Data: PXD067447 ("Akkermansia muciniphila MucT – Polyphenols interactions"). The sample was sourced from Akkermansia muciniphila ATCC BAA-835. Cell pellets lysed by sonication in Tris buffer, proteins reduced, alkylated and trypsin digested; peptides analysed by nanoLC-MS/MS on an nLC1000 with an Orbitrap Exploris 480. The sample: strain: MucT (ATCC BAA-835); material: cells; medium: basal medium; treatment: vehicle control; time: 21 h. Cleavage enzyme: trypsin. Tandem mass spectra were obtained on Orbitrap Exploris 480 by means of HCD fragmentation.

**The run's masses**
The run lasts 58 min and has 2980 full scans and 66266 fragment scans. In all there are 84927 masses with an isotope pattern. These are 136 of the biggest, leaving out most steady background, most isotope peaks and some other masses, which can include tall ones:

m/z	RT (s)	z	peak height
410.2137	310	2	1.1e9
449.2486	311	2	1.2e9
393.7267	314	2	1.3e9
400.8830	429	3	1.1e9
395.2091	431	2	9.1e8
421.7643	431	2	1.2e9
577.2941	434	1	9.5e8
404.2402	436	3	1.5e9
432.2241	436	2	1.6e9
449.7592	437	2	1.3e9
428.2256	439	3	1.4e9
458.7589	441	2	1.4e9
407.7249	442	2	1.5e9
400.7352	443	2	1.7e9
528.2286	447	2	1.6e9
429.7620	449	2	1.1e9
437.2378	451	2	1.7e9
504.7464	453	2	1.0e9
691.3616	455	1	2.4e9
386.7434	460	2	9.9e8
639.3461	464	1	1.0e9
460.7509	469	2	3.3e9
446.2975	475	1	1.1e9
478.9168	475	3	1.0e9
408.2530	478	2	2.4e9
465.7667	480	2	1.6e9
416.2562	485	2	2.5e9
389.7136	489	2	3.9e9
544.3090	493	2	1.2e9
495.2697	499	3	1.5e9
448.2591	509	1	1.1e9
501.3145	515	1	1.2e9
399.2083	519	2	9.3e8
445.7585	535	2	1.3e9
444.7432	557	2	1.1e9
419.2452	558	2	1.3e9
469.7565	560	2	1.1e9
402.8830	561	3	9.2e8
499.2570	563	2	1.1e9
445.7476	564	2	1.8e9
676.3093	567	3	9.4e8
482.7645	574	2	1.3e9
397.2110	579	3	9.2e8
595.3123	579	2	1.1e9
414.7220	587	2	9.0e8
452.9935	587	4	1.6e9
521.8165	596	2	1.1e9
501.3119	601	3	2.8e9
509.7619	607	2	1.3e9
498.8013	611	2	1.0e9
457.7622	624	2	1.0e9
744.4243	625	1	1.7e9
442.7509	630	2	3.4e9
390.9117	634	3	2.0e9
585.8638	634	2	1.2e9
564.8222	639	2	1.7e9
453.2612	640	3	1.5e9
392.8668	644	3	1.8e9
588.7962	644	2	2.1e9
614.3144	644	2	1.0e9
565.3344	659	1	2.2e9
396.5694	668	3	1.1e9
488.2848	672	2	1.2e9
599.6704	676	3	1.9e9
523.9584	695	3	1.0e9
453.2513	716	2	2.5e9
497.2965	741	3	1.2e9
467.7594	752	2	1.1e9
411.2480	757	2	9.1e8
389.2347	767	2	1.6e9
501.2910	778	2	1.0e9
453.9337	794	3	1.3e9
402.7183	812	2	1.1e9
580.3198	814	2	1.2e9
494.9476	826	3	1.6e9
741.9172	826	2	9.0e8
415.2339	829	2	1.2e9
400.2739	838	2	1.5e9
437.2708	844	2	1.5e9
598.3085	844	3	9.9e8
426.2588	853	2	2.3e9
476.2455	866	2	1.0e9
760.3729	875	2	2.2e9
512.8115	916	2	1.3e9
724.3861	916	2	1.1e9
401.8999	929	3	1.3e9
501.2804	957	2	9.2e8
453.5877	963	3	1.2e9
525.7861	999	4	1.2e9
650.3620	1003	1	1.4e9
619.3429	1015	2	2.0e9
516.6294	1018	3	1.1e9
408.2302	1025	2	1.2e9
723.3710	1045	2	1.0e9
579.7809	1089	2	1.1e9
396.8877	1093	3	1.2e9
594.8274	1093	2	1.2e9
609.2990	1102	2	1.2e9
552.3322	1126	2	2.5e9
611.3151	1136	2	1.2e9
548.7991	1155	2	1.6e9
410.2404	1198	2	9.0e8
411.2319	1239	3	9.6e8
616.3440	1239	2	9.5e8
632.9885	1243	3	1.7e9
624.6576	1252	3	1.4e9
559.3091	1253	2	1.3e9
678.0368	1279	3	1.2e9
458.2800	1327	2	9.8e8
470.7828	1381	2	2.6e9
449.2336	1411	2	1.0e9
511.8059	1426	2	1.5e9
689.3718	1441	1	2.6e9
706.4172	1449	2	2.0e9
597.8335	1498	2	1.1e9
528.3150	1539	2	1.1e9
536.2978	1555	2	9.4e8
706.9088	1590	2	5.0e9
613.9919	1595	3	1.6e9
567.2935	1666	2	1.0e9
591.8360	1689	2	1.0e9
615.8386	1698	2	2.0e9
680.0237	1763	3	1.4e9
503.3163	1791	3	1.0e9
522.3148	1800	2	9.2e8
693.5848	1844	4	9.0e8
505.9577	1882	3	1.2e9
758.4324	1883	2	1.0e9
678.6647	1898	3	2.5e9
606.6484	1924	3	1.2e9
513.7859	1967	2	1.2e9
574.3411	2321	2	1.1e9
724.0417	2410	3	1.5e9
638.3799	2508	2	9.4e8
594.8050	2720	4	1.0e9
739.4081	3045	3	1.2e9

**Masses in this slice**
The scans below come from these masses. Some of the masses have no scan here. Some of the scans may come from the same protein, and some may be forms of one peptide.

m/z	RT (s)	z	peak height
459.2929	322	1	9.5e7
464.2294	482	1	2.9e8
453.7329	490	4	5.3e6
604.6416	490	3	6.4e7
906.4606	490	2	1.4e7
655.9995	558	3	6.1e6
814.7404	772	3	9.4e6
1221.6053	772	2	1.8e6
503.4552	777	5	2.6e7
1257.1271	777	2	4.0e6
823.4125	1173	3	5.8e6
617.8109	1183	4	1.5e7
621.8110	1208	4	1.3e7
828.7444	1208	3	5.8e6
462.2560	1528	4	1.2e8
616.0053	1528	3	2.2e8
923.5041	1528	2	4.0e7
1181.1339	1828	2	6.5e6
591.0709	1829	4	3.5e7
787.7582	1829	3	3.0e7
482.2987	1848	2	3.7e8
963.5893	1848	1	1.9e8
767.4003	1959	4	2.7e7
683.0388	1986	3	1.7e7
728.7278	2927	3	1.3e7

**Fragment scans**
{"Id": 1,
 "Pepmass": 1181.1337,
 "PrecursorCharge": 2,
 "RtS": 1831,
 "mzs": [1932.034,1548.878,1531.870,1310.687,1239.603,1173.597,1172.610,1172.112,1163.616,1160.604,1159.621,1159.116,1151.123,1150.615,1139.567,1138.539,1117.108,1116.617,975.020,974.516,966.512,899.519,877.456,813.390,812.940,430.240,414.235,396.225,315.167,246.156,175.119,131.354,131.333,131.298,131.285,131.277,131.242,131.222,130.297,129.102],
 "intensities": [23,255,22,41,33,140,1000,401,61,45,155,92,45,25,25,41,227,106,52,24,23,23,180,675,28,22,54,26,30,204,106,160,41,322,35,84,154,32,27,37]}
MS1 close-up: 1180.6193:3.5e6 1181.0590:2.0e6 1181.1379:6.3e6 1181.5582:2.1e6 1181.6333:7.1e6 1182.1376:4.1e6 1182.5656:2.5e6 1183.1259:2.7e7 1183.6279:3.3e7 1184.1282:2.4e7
Peak labels:
- precursor-NH3++, 1172.610
- y7, 813.390
- b14, 1548.878
- y2, 246.156
- y20++, 1116.617
- y1, 175.119
- b4, 414.235
- y17++ M+1, 975.020
- y11, 1239.603
- b3, 315.167
- b4-H2O, 396.225
- y17++, 974.516
Ranking:
#1 EGKVPLQTLRTPIDYGFAEAR	0.90
Source protein: Small ribosomal subunit protein uS3 (rpsC, B2UMT3)

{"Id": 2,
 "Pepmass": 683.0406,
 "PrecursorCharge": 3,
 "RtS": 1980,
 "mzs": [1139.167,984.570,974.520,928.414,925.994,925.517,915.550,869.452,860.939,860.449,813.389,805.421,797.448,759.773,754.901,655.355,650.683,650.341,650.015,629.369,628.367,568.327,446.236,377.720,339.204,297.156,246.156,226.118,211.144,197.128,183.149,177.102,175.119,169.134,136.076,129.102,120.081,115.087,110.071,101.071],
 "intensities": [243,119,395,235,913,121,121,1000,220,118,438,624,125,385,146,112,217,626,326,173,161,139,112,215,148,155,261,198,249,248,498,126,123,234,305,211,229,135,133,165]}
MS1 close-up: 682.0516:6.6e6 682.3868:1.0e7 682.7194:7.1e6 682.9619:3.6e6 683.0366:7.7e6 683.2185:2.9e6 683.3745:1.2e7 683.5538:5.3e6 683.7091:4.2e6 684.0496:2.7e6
Against scan 1, this peptide measures about 314.15 Da lighter. Recurring here: scan 1's y1, y2, y7 and y17++.
Peak labels:
- y15++, 869.452
- y16++, 925.994
- y14++, 805.421
- PL-CO internal, 183.149
- y7, 813.389
- y17++, 974.520
- y17+++, 650.015
- immonium Y, 136.076
- y2, 246.156
- PL internal, 211.144
- b2, 197.128
- y8, 928.414
- a2, 169.134
- immonium F, 120.081
- y15-NH3++, 860.939
- immonium Q, 101.071
- y5++, 297.156
- PLQ internal, 339.204
- y13++, 754.901
- y1, 175.119
- y15-H2O++, 860.449
- y4, 446.236
Ranking:
#1 VPLQTLRTPIDYGFAEAR	0.99
Source protein: Small ribosomal subunit protein uS3 (rpsC, B2UMT3)

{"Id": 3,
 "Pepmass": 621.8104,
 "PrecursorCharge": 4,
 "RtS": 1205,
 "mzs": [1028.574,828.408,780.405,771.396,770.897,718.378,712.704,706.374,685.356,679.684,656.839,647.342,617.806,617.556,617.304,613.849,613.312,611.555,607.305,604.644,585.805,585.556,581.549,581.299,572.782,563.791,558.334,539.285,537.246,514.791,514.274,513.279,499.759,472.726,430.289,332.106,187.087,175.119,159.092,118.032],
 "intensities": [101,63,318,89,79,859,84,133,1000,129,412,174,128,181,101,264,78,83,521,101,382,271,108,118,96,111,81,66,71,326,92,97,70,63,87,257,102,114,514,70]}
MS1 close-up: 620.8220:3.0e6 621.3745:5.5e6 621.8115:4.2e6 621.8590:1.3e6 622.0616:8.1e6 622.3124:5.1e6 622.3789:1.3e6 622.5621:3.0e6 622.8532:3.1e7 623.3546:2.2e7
Peak labels:
- y18+++, 685.356
- y19+++, 718.378
- y11++, 607.305
- immonium W, 159.092
- y12++, 656.839
- y20++++ M+1, 585.805
- y20+++, 780.405
- y20++++, 585.556
- b2, 332.106
- precursor-NH3++++, 617.556
- y17+++, 647.342
- y13++, 706.374
- precursor-NH3++++ M+1, 617.806
- y1, 175.119
- y10++, 563.791
- precursor-H2O++++, 617.304
- y16+++, 604.644
- y5, 513.279
- NKRD internal, 514.274
- y14++ M+1, 771.396
- y14++, 770.897
- b8++, 537.246
- a1, 118.032
- y9++, 499.759
- b7++, 472.726
- y15++, 828.408
Ranking:
#1 (+42.01)-CWVNKRDEVVSQQNSRPSGPR	0.90
#2 CWVNK(+42.01)RDEVVSQQNSRPSGPR	0.10
Source protein: Small ribosomal subunit protein uS3 (rpsC, B2UMT3)

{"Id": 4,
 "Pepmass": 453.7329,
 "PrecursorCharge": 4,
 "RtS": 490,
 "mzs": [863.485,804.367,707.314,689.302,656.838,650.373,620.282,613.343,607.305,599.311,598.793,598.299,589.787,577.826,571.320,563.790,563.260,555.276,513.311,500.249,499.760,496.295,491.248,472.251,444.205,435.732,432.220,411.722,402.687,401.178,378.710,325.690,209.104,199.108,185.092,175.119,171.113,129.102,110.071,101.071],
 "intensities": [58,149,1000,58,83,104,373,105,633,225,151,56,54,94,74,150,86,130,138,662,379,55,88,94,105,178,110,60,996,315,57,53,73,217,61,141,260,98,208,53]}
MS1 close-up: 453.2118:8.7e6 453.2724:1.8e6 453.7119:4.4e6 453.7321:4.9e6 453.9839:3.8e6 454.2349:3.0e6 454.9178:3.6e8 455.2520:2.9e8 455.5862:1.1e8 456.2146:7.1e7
Against scan 3, this peptide measures about 672.31 Da lighter. Recurring here: scan 3's y1, y9++, y10++, y11++ and y12++.
Peak labels:
- b4, 500.249
- y11++, 607.305
- y9++, 499.760
- b3, 401.178
- b5, 599.311
- y8++, 435.732
- y11-NH3++, 598.793
- y10++, 563.790
- y1, 175.119
- y10-NH3++, 555.276
- a4, 472.251
- y9-NH3++, 491.248
- y12++, 656.838
- a5, 571.320
- PS internal, 185.092
- y7++, 378.710
- y11-H2O++, 598.299
- immonium Q, 101.071
Ranking:
#1 RDEVVSQQNSRPSGPR	0.99
Source protein: Small ribosomal subunit protein uS3 (rpsC, B2UMT3)
Probably co-isolated: TPSGMQER/2 at m/z 453.21, with b2 199.108, y3 432.220, y4 563.260, y5 620.282, y6 707.314, y7 804.367

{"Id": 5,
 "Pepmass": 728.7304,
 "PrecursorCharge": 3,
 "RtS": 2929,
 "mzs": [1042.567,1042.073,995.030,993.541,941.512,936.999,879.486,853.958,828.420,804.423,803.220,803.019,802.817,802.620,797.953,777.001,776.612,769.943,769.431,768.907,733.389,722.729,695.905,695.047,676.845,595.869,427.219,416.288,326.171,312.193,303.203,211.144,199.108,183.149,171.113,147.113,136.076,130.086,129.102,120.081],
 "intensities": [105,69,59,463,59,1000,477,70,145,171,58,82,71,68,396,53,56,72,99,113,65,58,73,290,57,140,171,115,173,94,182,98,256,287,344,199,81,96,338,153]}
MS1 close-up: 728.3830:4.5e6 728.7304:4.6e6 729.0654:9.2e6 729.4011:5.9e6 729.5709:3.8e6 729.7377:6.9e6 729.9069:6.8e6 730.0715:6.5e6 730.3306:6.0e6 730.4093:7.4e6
Peak labels:
- y17++, 936.999
- y16++, 879.486
- y18++, 993.541
- y15++, 797.953
- a2, 171.113
- y1-H2O, 129.102
- y19+++, 695.047
- PI-CO internal, 183.149
- b2, 199.108
- y1, 147.113
- y3, 303.203
- PID internal, 326.171
- b4, 427.219
- immonium F, 120.081
- y11++, 595.869
- y4, 416.288
- y19++ M+1, 1042.567
- PI internal, 211.144
- y1-NH3, 130.086
- b3, 312.193
- immonium Y, 136.076
- y13++, 695.905
- y19++, 1042.073
- precursor-H2O+++, 722.729
Ranking:
#1 TPIDYGFAEARTLYGIIGVK	0.99
Source protein: Small ribosomal subunit protein uS3 (rpsC, B2UMT3)

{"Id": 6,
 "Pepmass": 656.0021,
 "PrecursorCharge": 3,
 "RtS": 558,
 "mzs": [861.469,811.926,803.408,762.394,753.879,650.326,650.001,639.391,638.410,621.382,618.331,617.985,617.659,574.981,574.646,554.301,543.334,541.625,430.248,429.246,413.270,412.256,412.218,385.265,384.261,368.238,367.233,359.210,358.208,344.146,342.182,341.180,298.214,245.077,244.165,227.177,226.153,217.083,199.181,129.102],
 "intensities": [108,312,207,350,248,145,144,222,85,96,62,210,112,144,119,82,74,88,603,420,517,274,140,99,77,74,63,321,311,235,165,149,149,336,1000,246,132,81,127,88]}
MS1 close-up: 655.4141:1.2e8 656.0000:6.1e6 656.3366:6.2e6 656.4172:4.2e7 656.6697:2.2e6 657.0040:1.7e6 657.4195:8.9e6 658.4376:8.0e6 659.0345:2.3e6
Peak labels:
- y14++, 762.394
- b2, 245.077
- y15++, 811.926
- y14-NH3++, 753.879
- b3, 344.146
- y15-NH3++, 803.408
- precursor-NH3+++, 650.326
- y16+++ M+1, 574.981
- precursor-H2O+++, 650.001
- y16+++, 574.646
- y17+++, 617.659
- y16++, 861.469
- y15+++, 541.625
- a2, 217.083
Ranking:
#1 DEVVSQQNSRPSGPRGPR	0.60
Source protein: Small ribosomal subunit protein uS3 (rpsC, B2UMT3), if the peptide is right

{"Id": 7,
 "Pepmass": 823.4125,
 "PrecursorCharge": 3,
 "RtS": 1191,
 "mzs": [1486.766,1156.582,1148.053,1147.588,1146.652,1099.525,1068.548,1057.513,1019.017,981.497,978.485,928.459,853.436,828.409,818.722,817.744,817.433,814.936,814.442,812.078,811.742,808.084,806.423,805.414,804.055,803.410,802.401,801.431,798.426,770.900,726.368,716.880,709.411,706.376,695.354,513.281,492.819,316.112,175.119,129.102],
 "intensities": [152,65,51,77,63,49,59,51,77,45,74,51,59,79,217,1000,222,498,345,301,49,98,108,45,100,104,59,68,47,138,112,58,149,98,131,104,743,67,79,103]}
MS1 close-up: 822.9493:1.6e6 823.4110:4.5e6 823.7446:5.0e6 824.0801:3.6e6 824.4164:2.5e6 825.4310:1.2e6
Peak labels:
- precursor-NH3+++, 817.744
- y14++, 770.900
- y5, 513.281
- y13++, 706.376
- y15++, 828.409
- y1, 175.119
- y18-NH3++, 1019.017
- b16++, 978.485
- b2, 316.112
- y8-NH3, 853.436
- y19-NH3++, 1068.548
- b7, 928.459
- y9-NH3, 981.497
Ranking:
#1 (+26.02)-CWVNKRDEVVSQQNSRPSGPR	0.35
Source protein: Small ribosomal subunit protein uS3 (rpsC, B2UMT3), if the peptide is right

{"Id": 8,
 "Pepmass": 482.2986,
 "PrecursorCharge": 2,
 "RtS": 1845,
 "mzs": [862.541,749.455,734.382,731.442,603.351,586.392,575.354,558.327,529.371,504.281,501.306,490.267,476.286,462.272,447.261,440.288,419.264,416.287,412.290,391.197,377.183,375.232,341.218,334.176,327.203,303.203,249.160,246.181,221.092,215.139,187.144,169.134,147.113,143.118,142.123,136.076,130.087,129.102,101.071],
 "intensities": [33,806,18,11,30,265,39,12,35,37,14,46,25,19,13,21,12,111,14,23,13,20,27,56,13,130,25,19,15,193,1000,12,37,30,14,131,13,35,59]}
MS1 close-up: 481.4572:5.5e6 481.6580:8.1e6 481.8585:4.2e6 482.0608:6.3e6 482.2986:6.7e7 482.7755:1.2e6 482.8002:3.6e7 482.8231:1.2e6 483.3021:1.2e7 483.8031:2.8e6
Against scan 5, the neutral mass is about 1220.59 Da lighter. Recurring here: scan 5's y1, y3 and y4.
Peak labels:
- a2, 187.144
- y7, 749.455
- y6, 586.392
- b2, 215.139
- immonium Y, 136.076
- y3, 303.203
- y4, 416.287
- LYG internal, 334.176
- y1, 147.113
- y5, 529.371
- y1-H2O, 129.102
- y8, 862.541
- GIIG internal, 341.218
- y7++, 375.232
- y2, 246.181
- YG internal, 221.092
- LYGI internal, 447.261
- y1-NH3, 130.087
Ranking:
#1 TLYGIIGVK	0.99
Source protein: Small ribosomal subunit protein uS3 (rpsC, B2UMT3)

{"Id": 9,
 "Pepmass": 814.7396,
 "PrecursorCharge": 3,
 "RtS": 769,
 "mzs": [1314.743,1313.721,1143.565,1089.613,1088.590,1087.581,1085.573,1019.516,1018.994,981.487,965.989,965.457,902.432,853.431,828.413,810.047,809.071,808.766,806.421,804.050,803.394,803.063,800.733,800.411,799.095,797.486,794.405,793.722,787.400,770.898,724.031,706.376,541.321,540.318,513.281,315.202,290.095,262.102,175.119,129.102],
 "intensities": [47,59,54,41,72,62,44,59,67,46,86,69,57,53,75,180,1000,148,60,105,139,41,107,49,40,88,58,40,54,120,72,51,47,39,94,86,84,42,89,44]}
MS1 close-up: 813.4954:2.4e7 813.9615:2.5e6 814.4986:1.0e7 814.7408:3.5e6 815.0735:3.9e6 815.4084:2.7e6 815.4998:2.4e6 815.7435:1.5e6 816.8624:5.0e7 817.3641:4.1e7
Against scan 3, this peptide measures about 42.02 Da lighter. The peaks in common include that scan's y1, y5, y13++, y14++ and y15++. Moved by the same mass: that scan's b2 to 290.095.
Peak labels:
- precursor-NH3+++, 809.071
- y14++, 770.898
- y5, 513.281
- y1, 175.119
- b2, 290.095
- y15++, 828.413
- b16++, 965.457
- b7, 902.432
- b6, 787.400
- y8-NH3, 853.431
- y13++, 706.376
- y9-NH3, 981.487
- a2, 262.102
Ranking:
#1 CWVNKRDEVVSQQNSRPSGPR	0.90
Source protein: Small ribosomal subunit protein uS3 (rpsC, B2UMT3)

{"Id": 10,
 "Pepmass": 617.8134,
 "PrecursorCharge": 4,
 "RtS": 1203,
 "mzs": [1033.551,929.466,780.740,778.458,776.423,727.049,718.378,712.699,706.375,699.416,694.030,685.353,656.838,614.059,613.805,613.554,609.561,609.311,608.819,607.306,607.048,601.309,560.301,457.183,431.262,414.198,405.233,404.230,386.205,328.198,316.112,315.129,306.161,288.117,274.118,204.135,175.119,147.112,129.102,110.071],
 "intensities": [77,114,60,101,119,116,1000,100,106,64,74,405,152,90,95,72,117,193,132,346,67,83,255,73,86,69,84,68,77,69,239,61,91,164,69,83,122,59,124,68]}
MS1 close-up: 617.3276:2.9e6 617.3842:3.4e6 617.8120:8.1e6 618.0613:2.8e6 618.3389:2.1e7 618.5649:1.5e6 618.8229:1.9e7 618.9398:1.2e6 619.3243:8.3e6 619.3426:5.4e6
Peak labels:
- y19+++, 718.378
- y18+++, 685.353
- y11++, 607.306
- b2, 316.112
- a2, 288.117
- y12++, 656.838
- y1, 175.119
- y13++, 706.375
- precursor-NH3++++ M+1, 613.805
- precursor-NH3++++ M+2, 614.059
- precursor-NH3++++, 613.554
Ranking:
#1 (+26.02)-CWVNKRDEVVSQQNSRPSGPR	0.35
Source protein: Small ribosomal subunit protein uS3 (rpsC, B2UMT3), if the peptide is right

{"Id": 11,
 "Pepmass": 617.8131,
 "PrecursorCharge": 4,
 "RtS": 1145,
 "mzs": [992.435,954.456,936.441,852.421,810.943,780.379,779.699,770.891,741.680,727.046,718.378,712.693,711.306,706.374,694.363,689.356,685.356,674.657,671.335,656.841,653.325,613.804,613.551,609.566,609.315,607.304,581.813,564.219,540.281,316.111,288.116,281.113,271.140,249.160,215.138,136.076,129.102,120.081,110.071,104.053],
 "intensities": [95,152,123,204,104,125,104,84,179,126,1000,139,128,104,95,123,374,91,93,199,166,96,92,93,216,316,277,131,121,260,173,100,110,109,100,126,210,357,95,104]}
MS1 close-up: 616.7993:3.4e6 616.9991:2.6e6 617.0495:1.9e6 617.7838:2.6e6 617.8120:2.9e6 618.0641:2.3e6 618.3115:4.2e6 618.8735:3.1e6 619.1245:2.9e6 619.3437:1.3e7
Peak labels:
- y19+++, 718.378
- y18+++, 685.356
- y11++, 607.304
- b2, 316.111
- y12++, 656.841
- a2, 288.116
- y13++, 706.374
- precursor-NH3++++ M+1, 613.804
- precursor-NH3++++, 613.551
- y14++, 770.891
Ranking:
#1 (+26.02)-CWVNKRDEVVSQQNSRPSGPR	0.35
Source protein: Small ribosomal subunit protein uS3 (rpsC, B2UMT3), if the peptide is right

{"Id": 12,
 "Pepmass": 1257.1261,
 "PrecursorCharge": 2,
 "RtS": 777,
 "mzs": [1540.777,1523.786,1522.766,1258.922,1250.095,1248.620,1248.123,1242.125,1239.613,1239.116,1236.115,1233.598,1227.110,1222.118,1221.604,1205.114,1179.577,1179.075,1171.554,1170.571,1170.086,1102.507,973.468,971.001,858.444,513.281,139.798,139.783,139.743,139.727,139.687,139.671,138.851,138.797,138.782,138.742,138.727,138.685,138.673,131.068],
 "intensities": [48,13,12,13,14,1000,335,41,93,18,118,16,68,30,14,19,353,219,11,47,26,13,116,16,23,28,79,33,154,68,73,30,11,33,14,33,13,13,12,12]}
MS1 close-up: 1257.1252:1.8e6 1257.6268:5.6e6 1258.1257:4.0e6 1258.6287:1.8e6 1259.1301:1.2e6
Peak labels:
- precursor-NH3++, 1248.620
- precursor-H2O++, 1248.123
- b7, 973.468
- y14, 1540.777
- y5, 513.281
- b20++, 1170.086
- b6, 858.444
- y14-NH3, 1523.786
- b8, 1102.507
- y14-H2O, 1522.766
Ranking:
#1 C(+71.04)WVNKRDEVVSQQNSRPSGPR	0.35
Source protein: Small ribosomal subunit protein uS3 (rpsC, B2UMT3), if the peptide is right

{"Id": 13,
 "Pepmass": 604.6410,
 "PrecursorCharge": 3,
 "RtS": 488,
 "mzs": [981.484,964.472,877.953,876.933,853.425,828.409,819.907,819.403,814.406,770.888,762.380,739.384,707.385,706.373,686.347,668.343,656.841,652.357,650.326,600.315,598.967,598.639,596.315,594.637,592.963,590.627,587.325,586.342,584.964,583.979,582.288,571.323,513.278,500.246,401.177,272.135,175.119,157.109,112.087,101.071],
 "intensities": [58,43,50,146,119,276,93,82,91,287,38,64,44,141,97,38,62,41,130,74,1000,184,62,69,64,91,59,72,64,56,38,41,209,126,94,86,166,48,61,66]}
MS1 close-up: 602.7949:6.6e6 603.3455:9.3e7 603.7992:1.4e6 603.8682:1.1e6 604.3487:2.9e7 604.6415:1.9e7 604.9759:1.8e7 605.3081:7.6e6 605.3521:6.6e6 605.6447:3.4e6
Same neutral mass as scan 4, at another charge and at about the same time. Shared peaks include that scan's b3, b4, y1 and y12++.
Peak labels:
- precursor-NH3+++, 598.967
- y15++, 828.409
- y5, 513.278
- precursor-H2O+++, 598.639
- y1, 175.119
- y13++, 706.373
- b11++, 650.326
- b4, 500.246
- y8-NH3, 853.425
- b6, 686.347
- b3, 401.177
- b15++ M+1, 819.907
- b7, 814.406
- b2, 272.135
- b15++, 819.403
- immonium Q, 101.071
- y7-NH3, 739.384
- y12++, 656.841
- immonium R-NH3, 112.087
- y9-NH3, 981.484
- y1-H2O, 157.109
- y6-NH3, 652.357
- b5-NH3, 582.288
- y14-NH3++, 762.380
Ranking:
#1 RDEVVSQQNSRPSGPR	0.99
Source protein: Small ribosomal subunit protein uS3 (rpsC, B2UMT3)

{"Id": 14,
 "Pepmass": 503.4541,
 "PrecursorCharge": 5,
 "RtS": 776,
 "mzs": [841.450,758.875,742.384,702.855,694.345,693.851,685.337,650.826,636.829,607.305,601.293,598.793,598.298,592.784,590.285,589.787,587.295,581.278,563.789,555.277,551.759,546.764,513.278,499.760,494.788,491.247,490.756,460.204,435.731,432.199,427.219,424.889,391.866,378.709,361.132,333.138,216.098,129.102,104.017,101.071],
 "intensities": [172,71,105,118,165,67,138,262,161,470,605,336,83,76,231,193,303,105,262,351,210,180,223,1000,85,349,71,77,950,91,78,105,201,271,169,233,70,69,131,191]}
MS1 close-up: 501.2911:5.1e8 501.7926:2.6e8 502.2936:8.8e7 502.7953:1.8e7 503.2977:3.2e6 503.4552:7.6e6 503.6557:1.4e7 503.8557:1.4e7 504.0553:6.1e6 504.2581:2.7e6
Against scan 3, this peptide measures about 29.02 Da heavier. Recurring here: scan 3's y5, y9++, y10++ and y11++. Shifted by that mass, divided by the ion's charge: that scan's b2 to 361.132, b8++ to 551.759.
Peak labels:
- y9++, 499.760
- y8++, 435.731
- b9++, 601.293
- y11++, 607.305
- y10-NH3++, 555.277
- y9-NH3++, 491.247
- y11-NH3++, 598.793
- y7++, 378.709
- y10++, 563.789
- b10++, 650.826
- a2, 333.138
- y5, 513.278
- b8++, 551.759
- immonium Q, 101.071
- b2, 361.132
- b11++, 694.345
- b11-H2O++, 685.337
- y11-H2O++, 598.298
- y8-NH3++, 427.219
- b3, 460.204
- b9-NH3++, 592.784
- y9-H2O++, 490.756
- SQ internal, 216.098
Ranking:
#1 C(+71.04)WVNKRDEVVSQQNSRPSGPR	0.75
Source protein: Small ribosomal subunit protein uS3 (rpsC, B2UMT3), if the peptide is right

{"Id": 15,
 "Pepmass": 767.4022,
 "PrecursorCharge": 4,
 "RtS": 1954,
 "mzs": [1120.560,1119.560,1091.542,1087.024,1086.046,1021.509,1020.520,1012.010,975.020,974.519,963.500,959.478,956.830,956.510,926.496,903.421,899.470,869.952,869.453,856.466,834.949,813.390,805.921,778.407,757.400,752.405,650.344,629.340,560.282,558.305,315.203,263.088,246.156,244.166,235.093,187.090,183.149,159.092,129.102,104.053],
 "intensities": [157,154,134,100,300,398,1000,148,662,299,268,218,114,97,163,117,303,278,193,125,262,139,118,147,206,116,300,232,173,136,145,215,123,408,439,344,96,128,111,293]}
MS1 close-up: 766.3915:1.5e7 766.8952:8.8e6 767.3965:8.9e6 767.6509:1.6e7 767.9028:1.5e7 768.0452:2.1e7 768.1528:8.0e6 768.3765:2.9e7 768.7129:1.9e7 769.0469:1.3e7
Compared with scan 1, the neutral mass is about 705.33 Da heavier. Shared peaks include that scan's y2, y7 and y17++. Moved by the same mass: scan 1's b4 to 1119.560 (b9 here).
Peak labels:
- y17++ M+1, 975.020
- y17++, 974.519
- y15++ M+1, 869.952
- y15++, 869.453
- b9++, 560.282
- b9 M+1, 1120.560
- b9, 1119.560
- y7, 813.390
- immonium W, 159.092
- y2, 246.156
- b16-NH3++, 956.510
Ranking:
#1 AEWYREGKVPLQTLRTPIDYGFAEAR	0.60
Source protein: Small ribosomal subunit protein uS3 (rpsC, B2UMT3), if the peptide is right
Probably co-isolated: MMNQELRPETLCVQAGWAPK/3 at m/z 768.04, with y2 244.166, b2 263.088, y3 315.203, y5 558.305, y6 629.340, y7 757.400, y8 856.466, b7 903.421, y9 959.478

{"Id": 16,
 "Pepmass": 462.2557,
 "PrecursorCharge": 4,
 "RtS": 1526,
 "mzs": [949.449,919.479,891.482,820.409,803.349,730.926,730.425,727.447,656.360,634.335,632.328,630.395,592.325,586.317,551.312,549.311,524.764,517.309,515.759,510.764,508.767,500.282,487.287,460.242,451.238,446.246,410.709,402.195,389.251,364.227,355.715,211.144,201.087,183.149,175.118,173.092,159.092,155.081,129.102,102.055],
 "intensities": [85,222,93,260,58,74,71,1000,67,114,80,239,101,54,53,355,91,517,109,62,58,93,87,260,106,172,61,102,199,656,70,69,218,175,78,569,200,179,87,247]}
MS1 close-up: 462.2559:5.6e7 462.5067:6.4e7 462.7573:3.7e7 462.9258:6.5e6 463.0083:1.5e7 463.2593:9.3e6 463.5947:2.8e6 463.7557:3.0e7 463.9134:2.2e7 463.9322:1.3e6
Peak labels:
- y6, 727.447
- y6++, 364.227
- a2, 173.092
- y4, 517.309
- y13+++, 549.311
- immonium E, 102.055
- y5, 630.395
- b2, 201.087
- immonium W, 159.092
- y3, 389.251
- PL-CO internal, 183.149
- y14+++, 592.325
- y4-NH3, 500.282
- y12+++, 487.287
- y1, 175.118
- y12++ M+1, 730.926
- y12++, 730.425
- y6-NH3++, 355.715
- PL internal, 211.144
Ranking:
#1 AEWYREGKVPLQTLR	0.99
Source protein: Small ribosomal subunit protein uS3 (rpsC, B2UMT3)

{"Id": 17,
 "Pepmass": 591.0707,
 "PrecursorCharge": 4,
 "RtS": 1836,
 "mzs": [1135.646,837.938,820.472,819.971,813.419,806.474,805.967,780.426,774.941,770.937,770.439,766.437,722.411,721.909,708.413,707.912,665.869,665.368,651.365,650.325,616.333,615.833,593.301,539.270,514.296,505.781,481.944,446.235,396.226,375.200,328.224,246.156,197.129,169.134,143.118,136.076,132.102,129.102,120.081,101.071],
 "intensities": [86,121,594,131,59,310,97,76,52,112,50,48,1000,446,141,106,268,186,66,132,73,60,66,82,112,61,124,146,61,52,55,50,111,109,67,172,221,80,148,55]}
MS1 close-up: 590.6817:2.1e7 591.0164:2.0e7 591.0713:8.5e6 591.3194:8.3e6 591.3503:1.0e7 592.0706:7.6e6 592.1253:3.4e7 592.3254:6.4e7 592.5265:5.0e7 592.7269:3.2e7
Peak labels:
- immonium Y, 136.076
- immonium F, 120.081
- y4, 446.235
- y6, 650.325
- y5, 593.301
- b4-H2O, 396.226
- immonium Q, 101.071
- y3, 375.200
- b14++, 774.941
- y2, 246.156
Ranking:
#1 EGKVPLQTLRTPIDYGFAEAR	0.90
Source protein: Small ribosomal subunit protein uS3 (rpsC, B2UMT3)

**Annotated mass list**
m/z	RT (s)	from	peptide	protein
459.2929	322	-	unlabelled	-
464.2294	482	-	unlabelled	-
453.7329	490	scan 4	RDEVVSQQNSRPSGPR	rpsC
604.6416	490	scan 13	RDEVVSQQNSRPSGPR	rpsC
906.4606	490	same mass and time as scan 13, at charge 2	RDEVVSQQNSRPSGPR	rpsC
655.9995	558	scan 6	DEVVSQQNSRPSGPRGPR (uncertain)	rpsC, if the peptide is right
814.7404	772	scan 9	CWVNKRDEVVSQQNSRPSGPR	rpsC
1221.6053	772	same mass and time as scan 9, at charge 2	CWVNKRDEVVSQQNSRPSGPR	rpsC
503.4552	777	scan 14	C(+71.04)WVNKRDEVVSQQNSRPSGPR (uncertain)	rpsC, if the peptide is right
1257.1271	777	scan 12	C(+71.04)WVNKRDEVVSQQNSRPSGPR (only a guess)	rpsC, if the peptide is right
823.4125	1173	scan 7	(+26.02)-CWVNKRDEVVSQQNSRPSGPR (only a guess)	rpsC, if the peptide is right
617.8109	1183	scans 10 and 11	(+26.02)-CWVNKRDEVVSQQNSRPSGPR (only a guess)	rpsC, if the peptide is right
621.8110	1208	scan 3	(+42.01)-CWVNKRDEVVSQQNSRPSGPR (site uncertain)	rpsC
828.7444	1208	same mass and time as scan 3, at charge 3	(+42.01)-CWVNKRDEVVSQQNSRPSGPR (site uncertain)	rpsC
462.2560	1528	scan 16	AEWYREGKVPLQTLR	rpsC
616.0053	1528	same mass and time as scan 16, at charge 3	AEWYREGKVPLQTLR	rpsC
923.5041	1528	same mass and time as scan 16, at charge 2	AEWYREGKVPLQTLR	rpsC
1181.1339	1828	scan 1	EGKVPLQTLRTPIDYGFAEAR	rpsC
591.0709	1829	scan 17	EGKVPLQTLRTPIDYGFAEAR	rpsC
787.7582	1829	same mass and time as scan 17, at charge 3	EGKVPLQTLRTPIDYGFAEAR	rpsC
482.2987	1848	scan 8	TLYGIIGVK	rpsC
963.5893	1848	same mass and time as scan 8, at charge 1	TLYGIIGVK	rpsC
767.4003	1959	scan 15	AEWYREGKVPLQTLRTPIDYGFAEAR (uncertain)	rpsC, if the peptide is right
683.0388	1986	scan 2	VPLQTLRTPIDYGFAEAR	rpsC
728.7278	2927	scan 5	TPIDYGFAEARTLYGIIGVK	rpsC

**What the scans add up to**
- Scans 1, 2, 3, 4, 5, 8, 9, 13, 16 and 17: 7 peptides of Small ribosomal subunit protein uS3 (rpsC, B2UMT3). These scans cover residues 167-222 of its 229 residues. Scans 6, 7, 10, 11, 12, 14 and 15 may belong here too.